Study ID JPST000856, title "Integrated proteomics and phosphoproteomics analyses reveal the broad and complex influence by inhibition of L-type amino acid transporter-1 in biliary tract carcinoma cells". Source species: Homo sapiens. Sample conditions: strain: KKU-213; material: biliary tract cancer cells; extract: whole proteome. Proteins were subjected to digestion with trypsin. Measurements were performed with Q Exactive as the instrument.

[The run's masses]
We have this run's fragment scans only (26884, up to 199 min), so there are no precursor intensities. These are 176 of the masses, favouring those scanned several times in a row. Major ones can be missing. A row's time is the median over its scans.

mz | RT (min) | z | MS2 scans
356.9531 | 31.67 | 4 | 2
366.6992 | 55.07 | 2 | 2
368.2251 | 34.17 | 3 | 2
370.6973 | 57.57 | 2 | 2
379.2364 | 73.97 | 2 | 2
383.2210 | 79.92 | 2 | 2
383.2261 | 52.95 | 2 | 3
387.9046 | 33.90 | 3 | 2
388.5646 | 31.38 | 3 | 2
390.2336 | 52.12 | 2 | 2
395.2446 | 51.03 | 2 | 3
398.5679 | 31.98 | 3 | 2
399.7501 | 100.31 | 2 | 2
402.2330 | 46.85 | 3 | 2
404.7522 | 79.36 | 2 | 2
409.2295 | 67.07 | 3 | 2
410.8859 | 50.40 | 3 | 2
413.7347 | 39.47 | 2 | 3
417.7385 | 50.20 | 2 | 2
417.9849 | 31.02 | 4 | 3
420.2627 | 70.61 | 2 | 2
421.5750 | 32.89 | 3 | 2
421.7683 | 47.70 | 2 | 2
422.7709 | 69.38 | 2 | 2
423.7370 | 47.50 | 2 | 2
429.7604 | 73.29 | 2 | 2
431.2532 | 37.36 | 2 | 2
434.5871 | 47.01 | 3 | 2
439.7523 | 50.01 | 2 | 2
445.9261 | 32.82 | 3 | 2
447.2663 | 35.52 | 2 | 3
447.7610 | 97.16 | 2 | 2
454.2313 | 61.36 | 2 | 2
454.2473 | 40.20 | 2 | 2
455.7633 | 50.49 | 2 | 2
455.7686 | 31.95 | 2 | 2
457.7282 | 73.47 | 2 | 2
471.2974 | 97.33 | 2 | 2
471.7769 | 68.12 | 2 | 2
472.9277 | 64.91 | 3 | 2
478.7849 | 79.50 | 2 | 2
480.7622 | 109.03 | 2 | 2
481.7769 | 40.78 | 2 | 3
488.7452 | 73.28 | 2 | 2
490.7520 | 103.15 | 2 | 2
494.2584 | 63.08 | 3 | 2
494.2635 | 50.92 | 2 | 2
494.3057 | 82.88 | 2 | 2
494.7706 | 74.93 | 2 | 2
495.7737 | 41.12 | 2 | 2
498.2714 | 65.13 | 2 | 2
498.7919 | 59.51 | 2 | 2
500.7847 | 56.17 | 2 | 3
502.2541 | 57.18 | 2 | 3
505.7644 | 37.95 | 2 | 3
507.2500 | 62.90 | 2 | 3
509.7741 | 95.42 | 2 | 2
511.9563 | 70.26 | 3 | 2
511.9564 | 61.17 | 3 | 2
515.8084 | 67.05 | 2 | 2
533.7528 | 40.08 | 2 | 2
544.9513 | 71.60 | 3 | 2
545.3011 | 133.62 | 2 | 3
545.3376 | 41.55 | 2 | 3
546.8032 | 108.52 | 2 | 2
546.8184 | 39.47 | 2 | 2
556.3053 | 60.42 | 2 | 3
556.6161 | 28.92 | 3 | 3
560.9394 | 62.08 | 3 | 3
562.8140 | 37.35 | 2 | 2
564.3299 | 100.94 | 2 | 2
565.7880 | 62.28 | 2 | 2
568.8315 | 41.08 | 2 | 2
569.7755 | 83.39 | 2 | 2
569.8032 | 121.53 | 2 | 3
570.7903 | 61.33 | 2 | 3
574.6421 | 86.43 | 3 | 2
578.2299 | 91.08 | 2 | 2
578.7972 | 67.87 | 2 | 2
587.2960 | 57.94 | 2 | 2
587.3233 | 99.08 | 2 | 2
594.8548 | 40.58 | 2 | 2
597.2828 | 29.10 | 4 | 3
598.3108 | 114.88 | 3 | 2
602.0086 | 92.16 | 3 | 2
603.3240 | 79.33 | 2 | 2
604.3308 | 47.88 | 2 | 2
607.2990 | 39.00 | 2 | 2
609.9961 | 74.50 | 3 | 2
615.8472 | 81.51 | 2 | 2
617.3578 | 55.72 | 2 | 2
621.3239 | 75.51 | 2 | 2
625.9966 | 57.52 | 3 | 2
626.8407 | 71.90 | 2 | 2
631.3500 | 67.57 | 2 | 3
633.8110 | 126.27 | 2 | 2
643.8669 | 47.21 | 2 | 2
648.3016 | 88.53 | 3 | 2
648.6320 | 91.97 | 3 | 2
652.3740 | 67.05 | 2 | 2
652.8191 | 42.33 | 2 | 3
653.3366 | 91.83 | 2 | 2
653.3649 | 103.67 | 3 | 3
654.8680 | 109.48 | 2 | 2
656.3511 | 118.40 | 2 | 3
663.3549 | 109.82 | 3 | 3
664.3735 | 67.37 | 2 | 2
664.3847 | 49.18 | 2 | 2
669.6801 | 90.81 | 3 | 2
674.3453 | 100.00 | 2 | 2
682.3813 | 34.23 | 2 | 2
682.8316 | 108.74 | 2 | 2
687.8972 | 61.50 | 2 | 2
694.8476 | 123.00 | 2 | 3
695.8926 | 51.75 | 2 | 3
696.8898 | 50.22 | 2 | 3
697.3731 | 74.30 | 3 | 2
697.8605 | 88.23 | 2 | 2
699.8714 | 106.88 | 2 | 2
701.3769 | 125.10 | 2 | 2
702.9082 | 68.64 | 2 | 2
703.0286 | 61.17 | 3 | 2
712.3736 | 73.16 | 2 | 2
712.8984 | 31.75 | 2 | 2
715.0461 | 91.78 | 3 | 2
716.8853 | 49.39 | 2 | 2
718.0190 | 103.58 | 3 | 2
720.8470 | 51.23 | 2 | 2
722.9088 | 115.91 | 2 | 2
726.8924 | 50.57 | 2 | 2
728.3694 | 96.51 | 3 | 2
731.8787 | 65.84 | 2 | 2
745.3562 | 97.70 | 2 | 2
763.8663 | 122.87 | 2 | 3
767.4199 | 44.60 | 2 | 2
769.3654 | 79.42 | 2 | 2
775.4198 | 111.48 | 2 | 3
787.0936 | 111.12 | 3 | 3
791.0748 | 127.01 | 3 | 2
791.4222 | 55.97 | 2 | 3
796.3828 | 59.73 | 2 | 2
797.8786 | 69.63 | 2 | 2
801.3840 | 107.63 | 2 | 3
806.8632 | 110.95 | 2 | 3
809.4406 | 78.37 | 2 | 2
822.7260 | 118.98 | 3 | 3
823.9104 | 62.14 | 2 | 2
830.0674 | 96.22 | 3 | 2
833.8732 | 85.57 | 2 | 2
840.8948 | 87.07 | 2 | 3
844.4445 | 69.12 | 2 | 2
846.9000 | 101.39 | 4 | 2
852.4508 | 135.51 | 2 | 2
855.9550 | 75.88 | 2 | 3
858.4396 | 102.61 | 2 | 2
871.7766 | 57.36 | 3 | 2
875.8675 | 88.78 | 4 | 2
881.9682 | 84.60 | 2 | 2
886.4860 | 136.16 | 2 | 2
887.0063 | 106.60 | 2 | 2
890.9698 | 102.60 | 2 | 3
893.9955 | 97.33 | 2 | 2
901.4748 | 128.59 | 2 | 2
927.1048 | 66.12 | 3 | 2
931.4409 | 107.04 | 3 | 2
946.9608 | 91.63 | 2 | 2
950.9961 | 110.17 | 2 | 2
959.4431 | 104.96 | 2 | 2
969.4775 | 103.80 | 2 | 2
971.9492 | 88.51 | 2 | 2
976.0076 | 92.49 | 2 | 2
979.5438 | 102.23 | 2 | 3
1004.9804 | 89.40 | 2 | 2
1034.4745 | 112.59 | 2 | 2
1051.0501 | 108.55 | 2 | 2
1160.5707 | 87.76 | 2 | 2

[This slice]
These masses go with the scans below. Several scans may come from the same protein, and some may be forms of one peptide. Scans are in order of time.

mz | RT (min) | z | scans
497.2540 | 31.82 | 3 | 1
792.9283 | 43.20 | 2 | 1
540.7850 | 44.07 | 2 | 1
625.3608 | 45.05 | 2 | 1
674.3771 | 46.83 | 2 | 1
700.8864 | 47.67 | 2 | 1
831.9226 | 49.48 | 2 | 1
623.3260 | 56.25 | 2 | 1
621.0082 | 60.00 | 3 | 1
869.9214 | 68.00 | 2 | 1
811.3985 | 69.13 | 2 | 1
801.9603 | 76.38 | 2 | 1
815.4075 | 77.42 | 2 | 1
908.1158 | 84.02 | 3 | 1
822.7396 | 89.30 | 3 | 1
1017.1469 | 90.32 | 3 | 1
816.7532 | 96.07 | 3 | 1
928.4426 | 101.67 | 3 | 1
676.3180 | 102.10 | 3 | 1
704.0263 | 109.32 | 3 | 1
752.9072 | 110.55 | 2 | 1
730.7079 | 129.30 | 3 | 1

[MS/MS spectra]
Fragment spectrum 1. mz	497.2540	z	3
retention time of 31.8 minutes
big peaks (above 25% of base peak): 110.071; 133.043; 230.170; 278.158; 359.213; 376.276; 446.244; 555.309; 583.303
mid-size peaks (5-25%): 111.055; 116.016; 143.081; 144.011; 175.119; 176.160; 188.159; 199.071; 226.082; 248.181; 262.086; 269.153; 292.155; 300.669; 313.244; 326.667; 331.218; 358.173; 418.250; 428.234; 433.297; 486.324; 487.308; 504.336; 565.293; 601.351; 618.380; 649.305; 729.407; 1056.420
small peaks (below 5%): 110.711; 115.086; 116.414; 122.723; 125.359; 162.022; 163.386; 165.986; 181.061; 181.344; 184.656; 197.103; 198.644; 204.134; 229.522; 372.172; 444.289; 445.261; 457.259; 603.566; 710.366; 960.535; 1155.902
Best candidate: (+229.16)-ESHC(+57.02)ENQK(+229.16)
Certainty: 99%
Source protein: Bromodomain-containing protein 1 (BRD1, O95696)
Fragment ions: 110.071 is imm(H), 133.043 is imm(C(cam)), 230.170 is cleaved tag, 292.155 is b3^2, 331.218 is a1, 359.213 is b1, 372.172 is b4^2, 376.276 is y1, 418.250 is a2, 428.234 is b2-18, 446.244 is b2, 486.324 is y2-18, 487.308 is y2-17, 504.336 is y2, 555.309 is a3, 565.293 is b3-18, 583.303 is b3, 601.351 is y3-17, 618.380 is y3, 729.407 is y4-18

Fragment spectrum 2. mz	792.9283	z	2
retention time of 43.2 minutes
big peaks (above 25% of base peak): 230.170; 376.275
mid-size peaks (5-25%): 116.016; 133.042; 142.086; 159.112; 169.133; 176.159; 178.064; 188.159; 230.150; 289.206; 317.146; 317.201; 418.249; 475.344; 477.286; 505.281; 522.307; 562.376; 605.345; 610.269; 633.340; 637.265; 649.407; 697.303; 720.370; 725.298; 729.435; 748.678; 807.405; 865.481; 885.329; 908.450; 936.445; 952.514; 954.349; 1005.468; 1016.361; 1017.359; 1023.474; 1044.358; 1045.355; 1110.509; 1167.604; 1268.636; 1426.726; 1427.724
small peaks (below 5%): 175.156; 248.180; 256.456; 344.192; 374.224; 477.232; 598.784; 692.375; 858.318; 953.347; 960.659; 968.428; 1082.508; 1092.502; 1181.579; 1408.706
Best candidate: (+229.16)-STSQSSESSVK(+229.16)
Certainty: 99%
Source protein: CDKN2A-interacting protein (CDKN2AIP, Q9NXV6)
Fragment ions: 230.170 is cleaved tag, 289.206 is a1, 317.146 is int TSQ, 317.201 is b1, 376.275 is y1, 418.249 is b2, 475.344 is y2, 477.286 is a3, 505.281 is b3, 562.376 is y3, 605.345 is a4, 633.340 is b4, 649.407 is y4, 692.375 is a5, 720.370 is b5, 807.405 is b6, 865.481 is y6, 908.450 is a7, 936.445 is b7, 952.514 is y7, 1005.468 is b8-18, 1023.474 is b8, 1082.508 is a9, 1092.502 is b9-18, 1110.509 is b9, 1167.604 is y9

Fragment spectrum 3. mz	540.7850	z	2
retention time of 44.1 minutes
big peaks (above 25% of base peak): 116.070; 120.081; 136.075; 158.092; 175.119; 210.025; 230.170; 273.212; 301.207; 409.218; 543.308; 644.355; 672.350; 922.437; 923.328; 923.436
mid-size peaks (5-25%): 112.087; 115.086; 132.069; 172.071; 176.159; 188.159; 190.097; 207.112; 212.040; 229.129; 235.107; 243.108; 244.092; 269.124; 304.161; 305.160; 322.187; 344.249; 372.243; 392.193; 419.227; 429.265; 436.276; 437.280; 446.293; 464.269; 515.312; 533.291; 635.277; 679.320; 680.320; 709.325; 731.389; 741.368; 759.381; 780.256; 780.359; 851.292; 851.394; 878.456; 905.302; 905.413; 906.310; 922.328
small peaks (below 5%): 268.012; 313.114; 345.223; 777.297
Best candidate: (+229.16)-AAGNESFR
Certainty: 99%
Source protein: Mitochondrial import receptor subunit TOM34 (TOMM34, Q15785)
Fragment ions: 112.087 is imm(R-17), 120.081 is imm(F), 158.092 is y1-17, 172.071 is int GN, 175.119 is y1, 207.112 is int SF-28, 230.170 is cleaved tag, 235.107 is int SF, 243.108 is int AGN, 244.092 is int NE, 273.212 is a1, 301.207 is b1, 305.160 is y2-17, 322.187 is y2, 344.249 is a2, 372.243 is b2, 392.193 is y3-17, 409.218 is y3, 429.265 is b3, 515.312 is a4, 543.308 is b4, 635.277 is y5-17, 644.355 is a5, 672.350 is b5, 709.325 is y6, 731.389 is a6, 741.368 is b6-18, 759.381 is b6, 780.359 is y7

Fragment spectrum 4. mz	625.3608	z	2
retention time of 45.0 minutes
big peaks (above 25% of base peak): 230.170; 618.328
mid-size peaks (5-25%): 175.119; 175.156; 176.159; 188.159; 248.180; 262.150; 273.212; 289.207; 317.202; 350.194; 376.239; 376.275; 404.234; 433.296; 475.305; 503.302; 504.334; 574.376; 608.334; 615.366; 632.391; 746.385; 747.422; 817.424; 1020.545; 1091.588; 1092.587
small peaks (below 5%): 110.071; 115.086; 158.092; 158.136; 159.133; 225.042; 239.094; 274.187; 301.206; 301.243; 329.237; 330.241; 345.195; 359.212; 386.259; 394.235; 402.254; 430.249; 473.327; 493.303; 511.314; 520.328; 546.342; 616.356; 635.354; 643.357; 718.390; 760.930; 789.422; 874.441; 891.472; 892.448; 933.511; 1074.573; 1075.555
Best candidate: (+229.16)-SSVDQAGK(+229.16)
Certainty: 99%
Source protein: U3 small nucleolar ribonucleoprotein protein MPP10 (MPHOSPH10, O00566)
Fragment ions: 230.170 is cleaved tag, 289.207 is a1, 317.202 is b1, 376.239 is a2, 376.275 is y1, 404.234 is b2, 433.296 is y2, 475.305 is a3, 503.302 is b3, 504.334 is y3, 615.366 is y4-17, 616.356 is precursor-18^2, 618.328 is b4, 632.391 is y4, 718.390 is a5, 746.385 is b5, 747.422 is y5, 817.424 is b6, 874.441 is b7, 933.511 is y7

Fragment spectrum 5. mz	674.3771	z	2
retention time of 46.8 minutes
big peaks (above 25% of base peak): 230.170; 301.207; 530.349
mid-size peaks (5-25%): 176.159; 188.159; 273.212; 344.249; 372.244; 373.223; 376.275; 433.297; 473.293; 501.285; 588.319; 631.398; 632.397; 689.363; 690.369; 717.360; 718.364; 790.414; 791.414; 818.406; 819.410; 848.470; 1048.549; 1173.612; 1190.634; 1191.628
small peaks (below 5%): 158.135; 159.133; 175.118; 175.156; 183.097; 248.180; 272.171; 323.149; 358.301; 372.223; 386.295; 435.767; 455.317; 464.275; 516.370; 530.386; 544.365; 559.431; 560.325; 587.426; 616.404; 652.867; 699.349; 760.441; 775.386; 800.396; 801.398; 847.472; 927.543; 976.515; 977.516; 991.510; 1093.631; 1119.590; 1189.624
Best candidate: (+229.16)-AAESETPGK(+229.16)
Certainty: 99%
Source protein: Ribosomal L1 domain-containing protein 1 (RSL1D1, O76021)
Fragment ions: 230.170 is cleaved tag, 273.212 is a1, 301.207 is b1, 344.249 is a2, 372.244 is b2, 376.275 is y1, 433.297 is y2, 473.293 is a3, 501.285 is b3, 530.349 is y3, 560.325 is a4, 588.319 is b4, 631.398 is y4, 689.363 is a5, 699.349 is b5-18, 717.360 is b5, 760.441 is y5, 790.414 is a6, 800.396 is b6-18, 818.406 is b6, 847.472 is y6, 976.515 is y7

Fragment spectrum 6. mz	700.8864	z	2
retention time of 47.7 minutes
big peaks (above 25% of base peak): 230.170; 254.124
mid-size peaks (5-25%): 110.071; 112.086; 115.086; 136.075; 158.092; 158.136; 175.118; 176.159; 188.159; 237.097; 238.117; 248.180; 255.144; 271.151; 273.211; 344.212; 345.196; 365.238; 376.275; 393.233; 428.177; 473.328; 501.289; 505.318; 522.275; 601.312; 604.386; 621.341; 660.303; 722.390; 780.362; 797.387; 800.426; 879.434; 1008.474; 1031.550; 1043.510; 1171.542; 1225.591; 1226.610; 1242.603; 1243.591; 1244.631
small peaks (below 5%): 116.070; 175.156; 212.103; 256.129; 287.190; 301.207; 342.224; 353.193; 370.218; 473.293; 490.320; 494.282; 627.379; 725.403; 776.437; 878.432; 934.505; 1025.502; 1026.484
Best candidate: NRVPSAGDVEK(+229.16)
Certainty: 99%
Source protein: Mitochondrial import receptor subunit TOM34 (TOMM34, Q15785)
Fragment ions: 112.086 is imm(R-17), 230.170 is cleaved tag, 238.117 is int PSA-18, 254.124 is b2-17, 256.129 is int PSA, 271.151 is b2, 342.224 is a3, 353.193 is b3-17, 370.218 is b3, 376.275 is y1, 428.177 is int PSAGD, 505.318 is y2, 604.386 is y3, 776.437 is y5, 780.362 is b8-17, 797.387 is b8, 879.434 is b9-17, 934.505 is y7, 1008.474 is b10-17, 1025.502 is b10, 1031.550 is y8

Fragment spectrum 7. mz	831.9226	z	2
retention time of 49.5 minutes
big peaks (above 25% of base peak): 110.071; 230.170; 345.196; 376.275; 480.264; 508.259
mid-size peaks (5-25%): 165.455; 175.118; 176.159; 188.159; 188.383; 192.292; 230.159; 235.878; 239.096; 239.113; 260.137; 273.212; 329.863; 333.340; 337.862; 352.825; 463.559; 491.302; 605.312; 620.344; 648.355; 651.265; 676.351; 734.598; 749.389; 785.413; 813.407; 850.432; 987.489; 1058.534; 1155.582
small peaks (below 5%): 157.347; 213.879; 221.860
Best candidate: (+229.16)-DYPAHTEEDK(+229.16)
Certainty: 99%
Source protein: Regulator of microtubule dynamics protein 1 (RMDN1, Q96DB5)
Fragment ions: 110.071 is imm(H), 230.170 is cleaved tag, 239.113 is int HT, 345.196 is b1, 376.275 is y1, 480.264 is a2, 491.302 is y2, 508.259 is b2, 605.312 is b3, 620.344 is y3, 648.355 is a4, 676.351 is b4, 749.389 is y4, 785.413 is a5, 813.407 is b5, 850.432 is y5, 987.489 is y6, 1058.534 is y7, 1155.582 is y8

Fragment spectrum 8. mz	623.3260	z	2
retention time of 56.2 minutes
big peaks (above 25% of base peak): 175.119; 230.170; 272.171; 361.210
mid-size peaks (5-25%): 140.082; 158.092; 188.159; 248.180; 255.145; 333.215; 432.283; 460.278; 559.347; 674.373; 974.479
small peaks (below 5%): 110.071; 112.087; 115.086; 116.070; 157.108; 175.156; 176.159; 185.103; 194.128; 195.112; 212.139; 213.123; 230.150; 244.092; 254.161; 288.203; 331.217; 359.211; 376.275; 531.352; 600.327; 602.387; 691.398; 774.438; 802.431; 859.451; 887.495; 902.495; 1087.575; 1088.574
Best candidate: (+229.16)-MVVDQGDPR
Certainty: 99%
Source protein: Serine/threonine-protein kinase PAK 6 (PAK6, Q9NQU5)
Fragment ions: 112.087 is imm(R-17), 157.108 is y1-18, 158.092 is y1-17, 175.119 is y1, 230.170 is cleaved tag, 244.092 is int DQ, 254.161 is y2-18, 255.145 is y2-17, 272.171 is y2, 333.215 is a1, 361.210 is b1, 432.283 is a2, 460.278 is b2, 531.352 is a3, 559.347 is b3, 674.373 is b4, 774.438 is a5, 802.431 is b5, 859.451 is b6, 974.479 is b7

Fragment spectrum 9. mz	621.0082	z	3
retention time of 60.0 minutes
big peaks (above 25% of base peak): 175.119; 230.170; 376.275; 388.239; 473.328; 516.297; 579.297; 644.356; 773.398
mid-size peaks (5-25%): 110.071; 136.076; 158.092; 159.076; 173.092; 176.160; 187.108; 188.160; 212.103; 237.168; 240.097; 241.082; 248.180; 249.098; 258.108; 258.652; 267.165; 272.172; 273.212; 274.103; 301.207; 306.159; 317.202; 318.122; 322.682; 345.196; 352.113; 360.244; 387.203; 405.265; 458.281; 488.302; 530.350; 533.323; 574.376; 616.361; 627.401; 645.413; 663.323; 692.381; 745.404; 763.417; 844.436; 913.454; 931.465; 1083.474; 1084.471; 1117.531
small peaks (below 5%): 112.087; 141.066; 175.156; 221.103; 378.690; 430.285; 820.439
Best candidate: (+229.16)-SAQQEASADVATPK(+229.16)
Certainty: 99%
Source protein: Protein ELYS (AHCTF1, Q8WYP5)
Fragment ions: 141.066 is int AS-18, 159.076 is int AS, 173.092 is int AT, 230.170 is cleaved tag, 237.168 is y2^2, 240.097 is int QE-18, 258.108 is int QE, 274.103 is int SAD, 317.202 is b1, 360.244 is a2, 376.275 is y1, 388.239 is b2, 473.328 is y2, 488.302 is a3, 516.297 is b3, 574.376 is y3, 616.361 is a4, 627.401 is y4-18, 644.356 is b4, 645.413 is y4, 745.404 is a5, 773.398 is b5, 844.436 is b6, 913.454 is b7-18, 931.465 is b7, 1117.531 is b9

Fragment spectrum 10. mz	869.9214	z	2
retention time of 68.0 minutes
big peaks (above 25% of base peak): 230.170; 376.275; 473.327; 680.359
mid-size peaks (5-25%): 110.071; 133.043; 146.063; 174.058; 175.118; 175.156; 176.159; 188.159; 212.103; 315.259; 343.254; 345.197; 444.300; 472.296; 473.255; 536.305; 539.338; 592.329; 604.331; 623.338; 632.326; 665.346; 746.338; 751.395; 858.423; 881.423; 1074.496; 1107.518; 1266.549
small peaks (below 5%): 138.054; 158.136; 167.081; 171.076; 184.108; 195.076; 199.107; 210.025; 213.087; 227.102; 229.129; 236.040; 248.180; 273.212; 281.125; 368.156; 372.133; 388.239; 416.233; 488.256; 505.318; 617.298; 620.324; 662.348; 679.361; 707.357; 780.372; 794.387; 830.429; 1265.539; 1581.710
Best candidate: (+229.16)-LEC(+57.02)PETDC(+57.02)EK(+229.16)
Certainty: 99%
Source protein: Interferon-induced protein with tetratricopeptide repeats 5 (IFIT5, Q13325)
Fragment ions: 133.043 is imm(C(cam)), 230.170 is cleaved tag, 315.259 is a1, 343.254 is b1, 376.275 is y1, 444.300 is a2, 472.296 is b2, 505.318 is y2, 604.331 is a3, 632.326 is b3, 665.346 is y3, 780.372 is y4, 830.429 is a5, 858.423 is b5, 881.423 is y5, 1074.496 is b7, 1107.518 is y7

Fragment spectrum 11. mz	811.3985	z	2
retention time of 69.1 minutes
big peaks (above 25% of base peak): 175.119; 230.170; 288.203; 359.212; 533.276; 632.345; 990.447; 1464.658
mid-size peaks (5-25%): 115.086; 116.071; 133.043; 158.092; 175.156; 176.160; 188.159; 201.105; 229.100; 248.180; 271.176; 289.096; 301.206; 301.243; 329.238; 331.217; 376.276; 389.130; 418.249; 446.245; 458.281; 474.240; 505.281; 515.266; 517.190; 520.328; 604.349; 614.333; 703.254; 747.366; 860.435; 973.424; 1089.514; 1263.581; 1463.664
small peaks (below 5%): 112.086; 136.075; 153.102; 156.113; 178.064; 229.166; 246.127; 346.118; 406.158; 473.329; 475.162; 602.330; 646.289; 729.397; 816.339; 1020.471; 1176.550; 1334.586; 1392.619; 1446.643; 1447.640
Best candidate: (+229.16)-ESSVPMC(+57.02)QGELR
Certainty: 99%
Source protein: Prolyl 3-hydroxylase OGFOD1 (OGFOD1, Q8N543)
Fragment ions: 112.086 is imm(R-17), 133.043 is imm(C(cam)), 158.092 is y1-17, 175.119 is y1, 201.105 is int PM-28, 229.100 is int PM, 230.170 is cleaved tag, 271.176 is y2-17, 288.203 is y2, 289.096 is int C(+57.02)Q, 331.217 is a1, 346.118 is int C(+57.02)QG, 359.212 is b1, 389.130 is int PMC(+57.02), 418.249 is a2, 446.245 is b2, 475.162 is int C(+57.02)QGE, 505.281 is a3, 515.266 is b3-18, 517.190 is int PMC(+57.02)Q, 533.276 is b3, 602.330 is y5, 604.349 is a4, 614.333 is b4-18, 632.345 is b4, 703.254 is int PMC(+57.02)QGE, 729.397 is b5, 860.435 is b6, 973.424 is y8-17, 990.447 is y8, 1020.471 is b7, 1089.514 is y9, 1176.550 is y10, 1263.581 is y11, 1334.586 is b10

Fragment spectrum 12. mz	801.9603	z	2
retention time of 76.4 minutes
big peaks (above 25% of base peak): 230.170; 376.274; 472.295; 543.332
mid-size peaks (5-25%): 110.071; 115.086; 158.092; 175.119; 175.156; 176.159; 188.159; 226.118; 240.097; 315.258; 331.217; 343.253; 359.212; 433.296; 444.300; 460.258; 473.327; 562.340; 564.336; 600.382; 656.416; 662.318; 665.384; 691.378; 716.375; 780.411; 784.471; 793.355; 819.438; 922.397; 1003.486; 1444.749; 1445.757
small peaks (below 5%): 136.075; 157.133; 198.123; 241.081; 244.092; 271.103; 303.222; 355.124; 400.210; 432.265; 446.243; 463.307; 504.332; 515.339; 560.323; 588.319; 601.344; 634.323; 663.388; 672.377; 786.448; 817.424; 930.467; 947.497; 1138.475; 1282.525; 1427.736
Best candidate: (+229.16)-ELALQQEEGK(+229.16)
Certainty: 99%
Source protein: Mitochondrial chaperone BCS1 (BCS1L, Q9Y276)
Fragment ions: 230.170 is cleaved tag, 331.217 is a1, 359.212 is b1, 376.274 is y1, 433.296 is y2, 444.300 is a2, 472.295 is b2, 515.339 is a3, 543.332 is b3, 562.340 is y3, 656.416 is b4, 691.378 is y4, 784.471 is b5, 819.438 is y5, 930.467 is y6-17, 947.497 is y6

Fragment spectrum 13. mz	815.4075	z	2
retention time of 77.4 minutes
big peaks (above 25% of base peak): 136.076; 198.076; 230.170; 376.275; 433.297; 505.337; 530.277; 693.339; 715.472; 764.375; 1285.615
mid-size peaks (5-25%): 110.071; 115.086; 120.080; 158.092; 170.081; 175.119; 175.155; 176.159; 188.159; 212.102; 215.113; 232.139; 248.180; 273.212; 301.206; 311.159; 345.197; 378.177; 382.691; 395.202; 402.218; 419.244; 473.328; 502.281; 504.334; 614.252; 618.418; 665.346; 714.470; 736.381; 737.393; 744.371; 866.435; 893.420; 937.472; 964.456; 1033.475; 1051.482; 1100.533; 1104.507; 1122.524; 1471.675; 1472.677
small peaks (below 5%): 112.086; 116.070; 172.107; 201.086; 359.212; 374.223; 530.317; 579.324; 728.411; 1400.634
Best candidate: (+229.16)-N(+0.98)GQYAEASALYGR
Certainty: 99%
Source protein: Mitochondrial import receptor subunit TOM34 (TOMM34, Q15785)
Fragment ions: 112.086 is imm(R-17), 136.076 is imm(Y), 158.092 is y1-17, 175.119 is y1, 201.086 is int AE, 215.113 is y2-17, 230.170 is cleaved tag, 232.139 is y2, 345.197 is b1, 374.223 is a2, 378.177 is y3-17, 395.202 is y3, 402.218 is b2, 502.281 is a3, 530.277 is b3, 579.324 is y5, 665.346 is a4, 693.339 is b4, 736.381 is a5, 737.393 is y7, 764.375 is b5, 866.435 is y8, 893.420 is b6, 937.472 is y9, 964.456 is b7, 1033.475 is b8-18, 1051.482 is b8, 1100.533 is y10, 1104.507 is b9-18, 1122.524 is b9, 1285.615 is y12

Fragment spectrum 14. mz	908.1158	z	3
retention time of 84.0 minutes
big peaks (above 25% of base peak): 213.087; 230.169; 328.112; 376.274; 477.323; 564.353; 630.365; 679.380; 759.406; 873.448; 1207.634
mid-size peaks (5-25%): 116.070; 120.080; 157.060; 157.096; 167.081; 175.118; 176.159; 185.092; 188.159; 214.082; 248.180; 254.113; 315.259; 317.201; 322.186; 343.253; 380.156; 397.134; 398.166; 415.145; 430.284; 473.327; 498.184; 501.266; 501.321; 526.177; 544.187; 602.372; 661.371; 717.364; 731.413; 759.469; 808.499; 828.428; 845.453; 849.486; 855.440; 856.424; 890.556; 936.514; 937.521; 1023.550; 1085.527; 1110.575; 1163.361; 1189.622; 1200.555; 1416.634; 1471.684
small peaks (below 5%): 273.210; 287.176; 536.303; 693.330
Best candidate: (+229.16)-LSAEENPDDSEVPSSSGIN(+0.98)STK(+229.16)
Certainty: 99%
Source protein: General transcription factor 3C polypeptide 3 (GTF3C3, Q9Y5Q9)
Fragment ions: 157.096 is int PS-28, 167.081 is int PS-18, 185.092 is int PS, 213.087 is int PD, 230.169 is cleaved tag, 315.259 is a1, 328.112 is int PDD, 343.253 is b1, 376.274 is y1, 415.145 is int PDDS, 430.284 is b2, 473.327 is a3, 477.323 is y2, 501.321 is b3, 544.187 is int PDDSE, 564.353 is y3, 602.372 is a4, 630.365 is b4, 661.371 is y4-18, 679.380 is y4, 731.413 is a5, 759.406 is b5, 845.453 is a6, 849.486 is y6, 855.440 is b6-18, 856.424 is b6-17, 873.448 is b6, 936.514 is y7, 937.521 is y7 13C, 1023.550 is y8, 1085.527 is b8, 1110.575 is y9, 1189.622 is y10-18, 1200.555 is b9, 1207.634 is y10, 1416.634 is b11

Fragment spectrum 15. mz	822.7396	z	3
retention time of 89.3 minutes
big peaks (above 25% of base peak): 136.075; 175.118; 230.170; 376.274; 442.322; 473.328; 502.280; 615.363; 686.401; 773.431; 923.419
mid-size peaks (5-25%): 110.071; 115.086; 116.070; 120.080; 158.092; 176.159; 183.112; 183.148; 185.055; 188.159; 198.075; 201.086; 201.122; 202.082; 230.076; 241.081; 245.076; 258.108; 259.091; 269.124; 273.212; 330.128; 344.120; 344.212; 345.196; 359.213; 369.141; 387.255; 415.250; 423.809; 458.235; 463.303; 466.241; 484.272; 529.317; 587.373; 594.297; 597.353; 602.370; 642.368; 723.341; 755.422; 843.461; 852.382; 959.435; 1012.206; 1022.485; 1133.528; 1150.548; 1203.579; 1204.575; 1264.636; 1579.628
Best candidate: (+229.16)-NASLASSNNDLQVAEEQYQR
Certainty: 99%
Source protein: Golgin subfamily A member 3 (GOLGA3, Q08378)
Fragment ions: 136.075 is imm(Y), 158.092 is y1-17, 175.118 is y1, 183.112 is int SL-18, 201.086 is int AE, 201.122 is int SL, 202.082 is int SN, 230.076 is int ND, 230.170 is cleaved tag, 241.081 is int EE-18, 258.108 is int EQ, 259.091 is int EE, 330.128 is int AEE, 344.120 is int NND, 344.212 is b1, 387.255 is a2, 415.250 is b2, 466.241 is y3, 484.272 is b3-18, 502.280 is b3, 587.373 is a4, 594.297 is y4, 597.353 is b4-18, 615.363 is b4, 686.401 is b5, 723.341 is y5, 755.422 is b6-18, 773.431 is b6, 852.382 is y6, 923.419 is y7, 1022.485 is y8, 1133.528 is y9-17, 1150.548 is y9, 1203.579 is b10

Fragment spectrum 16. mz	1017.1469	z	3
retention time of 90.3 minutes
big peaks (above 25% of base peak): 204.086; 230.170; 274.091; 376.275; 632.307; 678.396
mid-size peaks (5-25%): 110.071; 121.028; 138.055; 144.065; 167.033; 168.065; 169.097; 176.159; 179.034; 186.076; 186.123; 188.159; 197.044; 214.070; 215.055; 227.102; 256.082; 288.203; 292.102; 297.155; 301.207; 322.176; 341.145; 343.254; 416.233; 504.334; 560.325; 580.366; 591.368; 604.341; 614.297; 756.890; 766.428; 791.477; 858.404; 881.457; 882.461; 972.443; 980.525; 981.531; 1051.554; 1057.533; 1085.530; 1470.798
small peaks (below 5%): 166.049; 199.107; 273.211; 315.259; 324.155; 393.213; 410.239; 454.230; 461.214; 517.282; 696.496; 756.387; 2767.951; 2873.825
Best candidate: (+229.16)-ADTDPENLPEISSQK(+229.16) with O-linked sugar of composition HexNAc1Hex1NeuAc2 (+947.323 Da); the site is not settled
Certainty: 90%
Source protein: Endoplasmic reticulum mannosyl-oligosaccharide 1,2-alpha-mannosidase (MAN1B1, Q9UKM7)
Fragment ions: 138.055 is HexNAc fragment oxonium, 144.065 is HexNAc fragment oxonium, 168.065 is HexNAc-2H2O oxonium, 186.076 is HexNAc-H2O oxonium, 199.107 is int PE-28, 204.086 is HexNAc oxonium, 227.102 is int PE, 230.170 is cleaved tag, 273.211 is a1, 274.091 is NeuAc-H2O oxonium, 292.102 is NeuAc oxonium, 301.207 is b1, 341.145 is int PEN, 376.275 is y1, 416.233 is b2, 454.230 is int PENL, 504.334 is y2, 517.282 is b3, 591.368 is y3, 614.297 is b4-18, 632.307 is b4, 678.396 is y4, 791.477 is y5, 858.404 is b6, 972.443 is b7, 1051.554 is Y0^2, 1057.533 is a8, 1085.530 is b8, 1470.798 is y11

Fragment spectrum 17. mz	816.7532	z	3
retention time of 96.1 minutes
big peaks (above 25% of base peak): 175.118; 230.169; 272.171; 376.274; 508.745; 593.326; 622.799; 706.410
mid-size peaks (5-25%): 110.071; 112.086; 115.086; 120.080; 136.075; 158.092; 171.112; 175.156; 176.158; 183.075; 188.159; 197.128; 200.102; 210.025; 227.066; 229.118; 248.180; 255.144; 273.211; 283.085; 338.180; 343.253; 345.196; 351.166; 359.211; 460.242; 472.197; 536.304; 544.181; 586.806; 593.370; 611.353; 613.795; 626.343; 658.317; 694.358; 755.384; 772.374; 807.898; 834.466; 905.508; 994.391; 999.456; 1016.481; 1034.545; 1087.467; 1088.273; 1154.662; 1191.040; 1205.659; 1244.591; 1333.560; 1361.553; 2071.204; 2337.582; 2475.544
Best candidate: (+229.16)-EGAREEDLDAVEAQIGC(+57.02)K(+229.16)
Certainty: 99%
Source protein: F-box only protein 3 (FBXO3, Q9UK99)
Fragment ions: 112.086 is imm(R-17), 171.112 is int AV, 200.102 is int AQ, 229.118 is int DL, 230.169 is cleaved tag, 345.196 is y4-17^2, 359.211 is b1, 376.274 is y1, 508.745 is b7^2, 536.304 is y2, 593.326 is y3, 613.795 is b9-18^2, 622.799 is b9^2, 626.343 is b4-17, 658.317 is b10^2, 706.410 is y4, 755.384 is b5-17, 772.374 is b12^2, 807.898 is b13^2, 834.466 is y5, 905.508 is y6, 999.456 is b7-17, 1016.481 is b7, 1034.545 is y7, 1244.591 is b9

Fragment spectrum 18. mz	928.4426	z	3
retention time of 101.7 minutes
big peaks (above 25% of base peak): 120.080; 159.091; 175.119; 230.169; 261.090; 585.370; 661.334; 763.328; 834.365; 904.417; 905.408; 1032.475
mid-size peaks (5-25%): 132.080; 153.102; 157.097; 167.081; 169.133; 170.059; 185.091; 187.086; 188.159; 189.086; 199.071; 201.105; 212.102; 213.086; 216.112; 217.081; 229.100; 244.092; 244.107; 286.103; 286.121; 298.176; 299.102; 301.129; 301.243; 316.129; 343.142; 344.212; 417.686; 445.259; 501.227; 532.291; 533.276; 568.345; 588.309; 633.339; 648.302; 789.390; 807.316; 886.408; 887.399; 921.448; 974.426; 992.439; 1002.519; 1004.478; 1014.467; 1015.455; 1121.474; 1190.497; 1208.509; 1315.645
Best candidate: (+229.16)-SSEDDAASESFLPSEGASSDPVTLR
Certainty: 99%
Source protein: E3 ubiquitin-protein ligase AMFR (AMFR, Q9UKV5)
Fragment ions: 120.080 is imm(F), 175.119 is y1, 230.169 is cleaved tag, 298.176 is int LPS, 533.276 is b3, 568.345 is y5-17, 585.370 is y5, 648.302 is b4, 763.328 is b5, 834.365 is b6, 887.399 is b7-18, 905.408 is b7, 974.426 is b8-18, 992.439 is b8, 1002.519 is y10, 1121.474 is b9, 1190.497 is b10-18, 1208.509 is b10, 1315.645 is y13

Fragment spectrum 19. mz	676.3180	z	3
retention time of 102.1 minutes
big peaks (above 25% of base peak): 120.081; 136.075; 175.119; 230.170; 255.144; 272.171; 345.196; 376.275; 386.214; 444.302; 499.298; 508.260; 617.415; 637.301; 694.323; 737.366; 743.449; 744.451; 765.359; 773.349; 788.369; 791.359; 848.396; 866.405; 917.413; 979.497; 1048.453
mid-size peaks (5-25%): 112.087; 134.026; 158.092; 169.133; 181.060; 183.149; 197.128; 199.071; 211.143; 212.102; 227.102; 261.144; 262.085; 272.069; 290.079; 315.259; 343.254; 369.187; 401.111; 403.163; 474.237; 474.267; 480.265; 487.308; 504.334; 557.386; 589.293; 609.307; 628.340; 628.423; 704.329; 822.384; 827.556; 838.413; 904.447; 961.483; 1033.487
Best candidate: (+229.16)-DYEGATLMEC(+57.02)ELNPR
Certainty: 99%
Source protein: Histone acetyltransferase KAT2A (KAT2A, Q92830)
Fragment ions: 112.087 is imm(R-17), 136.075 is imm(Y), 158.092 is y1-17, 175.119 is y1, 212.102 is int NP, 230.170 is cleaved tag, 255.144 is y2-17, 262.085 is int EC(+57.02)-28, 272.069 is int EC(+57.02)-18, 272.171 is y2, 290.079 is int EC(+57.02), 345.196 is b1, 369.187 is y3-17, 386.214 is y3, 403.163 is int C(+57.02)EL, 480.265 is a2, 499.298 is y4, 508.260 is b2, 609.307 is a3, 628.340 is y5, 637.301 is b3, 694.323 is b4, 737.366 is a5, 765.359 is b5, 788.369 is y6, 838.413 is a6, 848.396 is b6-18, 866.405 is b6, 917.413 is y7, 961.483 is b7-18, 979.497 is b7, 1048.453 is y8

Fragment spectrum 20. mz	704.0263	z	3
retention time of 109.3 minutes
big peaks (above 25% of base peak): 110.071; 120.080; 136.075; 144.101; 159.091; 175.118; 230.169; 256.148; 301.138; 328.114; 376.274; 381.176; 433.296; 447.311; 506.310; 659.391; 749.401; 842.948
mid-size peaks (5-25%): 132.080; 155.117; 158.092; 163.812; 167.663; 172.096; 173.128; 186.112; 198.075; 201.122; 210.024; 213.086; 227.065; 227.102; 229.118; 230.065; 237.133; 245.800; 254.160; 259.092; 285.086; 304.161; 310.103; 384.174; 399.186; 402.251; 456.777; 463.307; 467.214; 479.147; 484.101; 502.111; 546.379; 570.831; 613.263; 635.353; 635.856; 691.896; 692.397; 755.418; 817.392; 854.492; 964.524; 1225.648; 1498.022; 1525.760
Best candidate: unknown

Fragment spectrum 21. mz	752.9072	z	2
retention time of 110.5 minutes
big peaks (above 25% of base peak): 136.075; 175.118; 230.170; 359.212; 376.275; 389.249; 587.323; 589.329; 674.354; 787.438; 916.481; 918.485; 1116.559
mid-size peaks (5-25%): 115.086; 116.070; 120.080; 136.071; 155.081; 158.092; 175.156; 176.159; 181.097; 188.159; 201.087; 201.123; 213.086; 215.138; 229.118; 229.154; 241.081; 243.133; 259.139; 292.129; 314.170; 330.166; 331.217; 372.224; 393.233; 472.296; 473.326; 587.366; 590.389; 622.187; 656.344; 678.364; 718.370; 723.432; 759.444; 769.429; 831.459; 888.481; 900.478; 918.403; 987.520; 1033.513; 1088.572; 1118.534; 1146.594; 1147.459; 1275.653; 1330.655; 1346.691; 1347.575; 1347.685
Best candidate: (+229.16)-ELDSIEAELTR
Certainty: 99%
Source protein: HAUS augmin-like complex subunit 1 (HAUS1, Q96CS2)
Fragment ions: 158.092 is y1-17, 175.118 is y1, 201.087 is int EA, 201.123 is int SI, 215.138 is int LT, 229.118 is int LD, 230.170 is cleaved tag, 243.133 is int IE, 259.139 is y2-17, 314.170 is int IEA, 330.166 is int SIE, 331.217 is a1, 359.212 is b1, 372.224 is y3-17, 389.249 is y3, 472.296 is b2, 587.323 is b3, 589.329 is y5, 656.344 is b4-18, 674.354 is b4, 718.370 is y6, 759.444 is a5, 769.429 is b5-18, 787.438 is b5, 831.459 is y7, 888.481 is a6, 900.478 is y8-18, 916.481 is b6, 918.485 is y8, 987.520 is b7, 1033.513 is y9, 1088.572 is a8, 1116.559 is b8, 1146.594 is y10

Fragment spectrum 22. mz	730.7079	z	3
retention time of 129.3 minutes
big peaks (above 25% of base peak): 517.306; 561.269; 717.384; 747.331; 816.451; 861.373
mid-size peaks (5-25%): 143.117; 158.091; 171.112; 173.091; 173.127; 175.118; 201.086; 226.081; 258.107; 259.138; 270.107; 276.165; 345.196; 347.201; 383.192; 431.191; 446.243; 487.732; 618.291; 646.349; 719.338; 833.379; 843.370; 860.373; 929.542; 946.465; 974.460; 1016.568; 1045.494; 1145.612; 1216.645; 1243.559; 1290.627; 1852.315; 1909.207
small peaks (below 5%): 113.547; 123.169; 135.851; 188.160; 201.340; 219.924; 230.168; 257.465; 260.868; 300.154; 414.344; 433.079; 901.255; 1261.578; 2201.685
Best candidate: unidentified

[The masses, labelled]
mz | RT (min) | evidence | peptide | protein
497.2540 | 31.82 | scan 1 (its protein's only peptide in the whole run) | (+229.16)-ESHC(+57.02)ENQK(+229.16) | BRD1 (rests on one peptide)
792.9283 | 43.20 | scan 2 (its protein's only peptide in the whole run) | (+229.16)-STSQSSESSVK(+229.16) | CDKN2AIP (rests on one peptide)
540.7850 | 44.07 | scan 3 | (+229.16)-AAGNESFR | TOMM34
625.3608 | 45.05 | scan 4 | (+229.16)-SSVDQAGK(+229.16) | MPHOSPH10
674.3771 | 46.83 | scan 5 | (+229.16)-AAESETPGK(+229.16) | RSL1D1
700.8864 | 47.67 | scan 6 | NRVPSAGDVEK(+229.16) | TOMM34
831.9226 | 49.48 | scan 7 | (+229.16)-DYPAHTEEDK(+229.16) | RMDN1
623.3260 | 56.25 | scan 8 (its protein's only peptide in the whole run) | (+229.16)-MVVDQGDPR | PAK6 (rests on one peptide)
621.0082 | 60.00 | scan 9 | (+229.16)-SAQQEASADVATPK(+229.16) | AHCTF1
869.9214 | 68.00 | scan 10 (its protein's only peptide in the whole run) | (+229.16)-LEC(+57.02)PETDC(+57.02)EK(+229.16) | IFIT5 (rests on one peptide)
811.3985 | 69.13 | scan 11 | (+229.16)-ESSVPMC(+57.02)QGELR | OGFOD1
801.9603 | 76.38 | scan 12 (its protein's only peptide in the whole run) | (+229.16)-ELALQQEEGK(+229.16) | BCS1L (rests on one peptide)
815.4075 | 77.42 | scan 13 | (+229.16)-N(+0.98)GQYAEASALYGR | TOMM34
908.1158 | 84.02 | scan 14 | (+229.16)-LSAEENPDDSEVPSSSGIN(+0.98)STK(+229.16) | GTF3C3
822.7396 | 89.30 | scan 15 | (+229.16)-NASLASSNNDLQVAEEQYQR | GOLGA3
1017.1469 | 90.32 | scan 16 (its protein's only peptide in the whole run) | (+229.16)-ADTDPENLPEISSQK(+229.16) plus O-linked sugar of composition HexNAc1Hex1NeuAc2 (+947.323 Da), site not determined | MAN1B1 (rests on one peptide)
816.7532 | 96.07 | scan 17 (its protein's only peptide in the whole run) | (+229.16)-EGAREEDLDAVEAQIGC(+57.02)K(+229.16) | FBXO3 (rests on one peptide)
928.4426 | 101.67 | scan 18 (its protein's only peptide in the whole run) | (+229.16)-SSEDDAASESFLPSEGASSDPVTLR | AMFR (rests on one peptide)
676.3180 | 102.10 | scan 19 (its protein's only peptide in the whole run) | (+229.16)-DYEGATLMEC(+57.02)ELNPR | KAT2A (rests on one peptide)
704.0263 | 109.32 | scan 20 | unlabelled | -
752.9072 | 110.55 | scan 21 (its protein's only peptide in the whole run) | (+229.16)-ELDSIEAELTR | HAUS1 (rests on one peptide)
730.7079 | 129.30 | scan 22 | unlabelled | -

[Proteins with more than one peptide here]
- Scans 3, 6 and 13: 3 peptides of Mitochondrial import receptor subunit TOM34 (TOMM34, Q15785). These scans cover residues 14-34 and 182-192 of its 309 residues.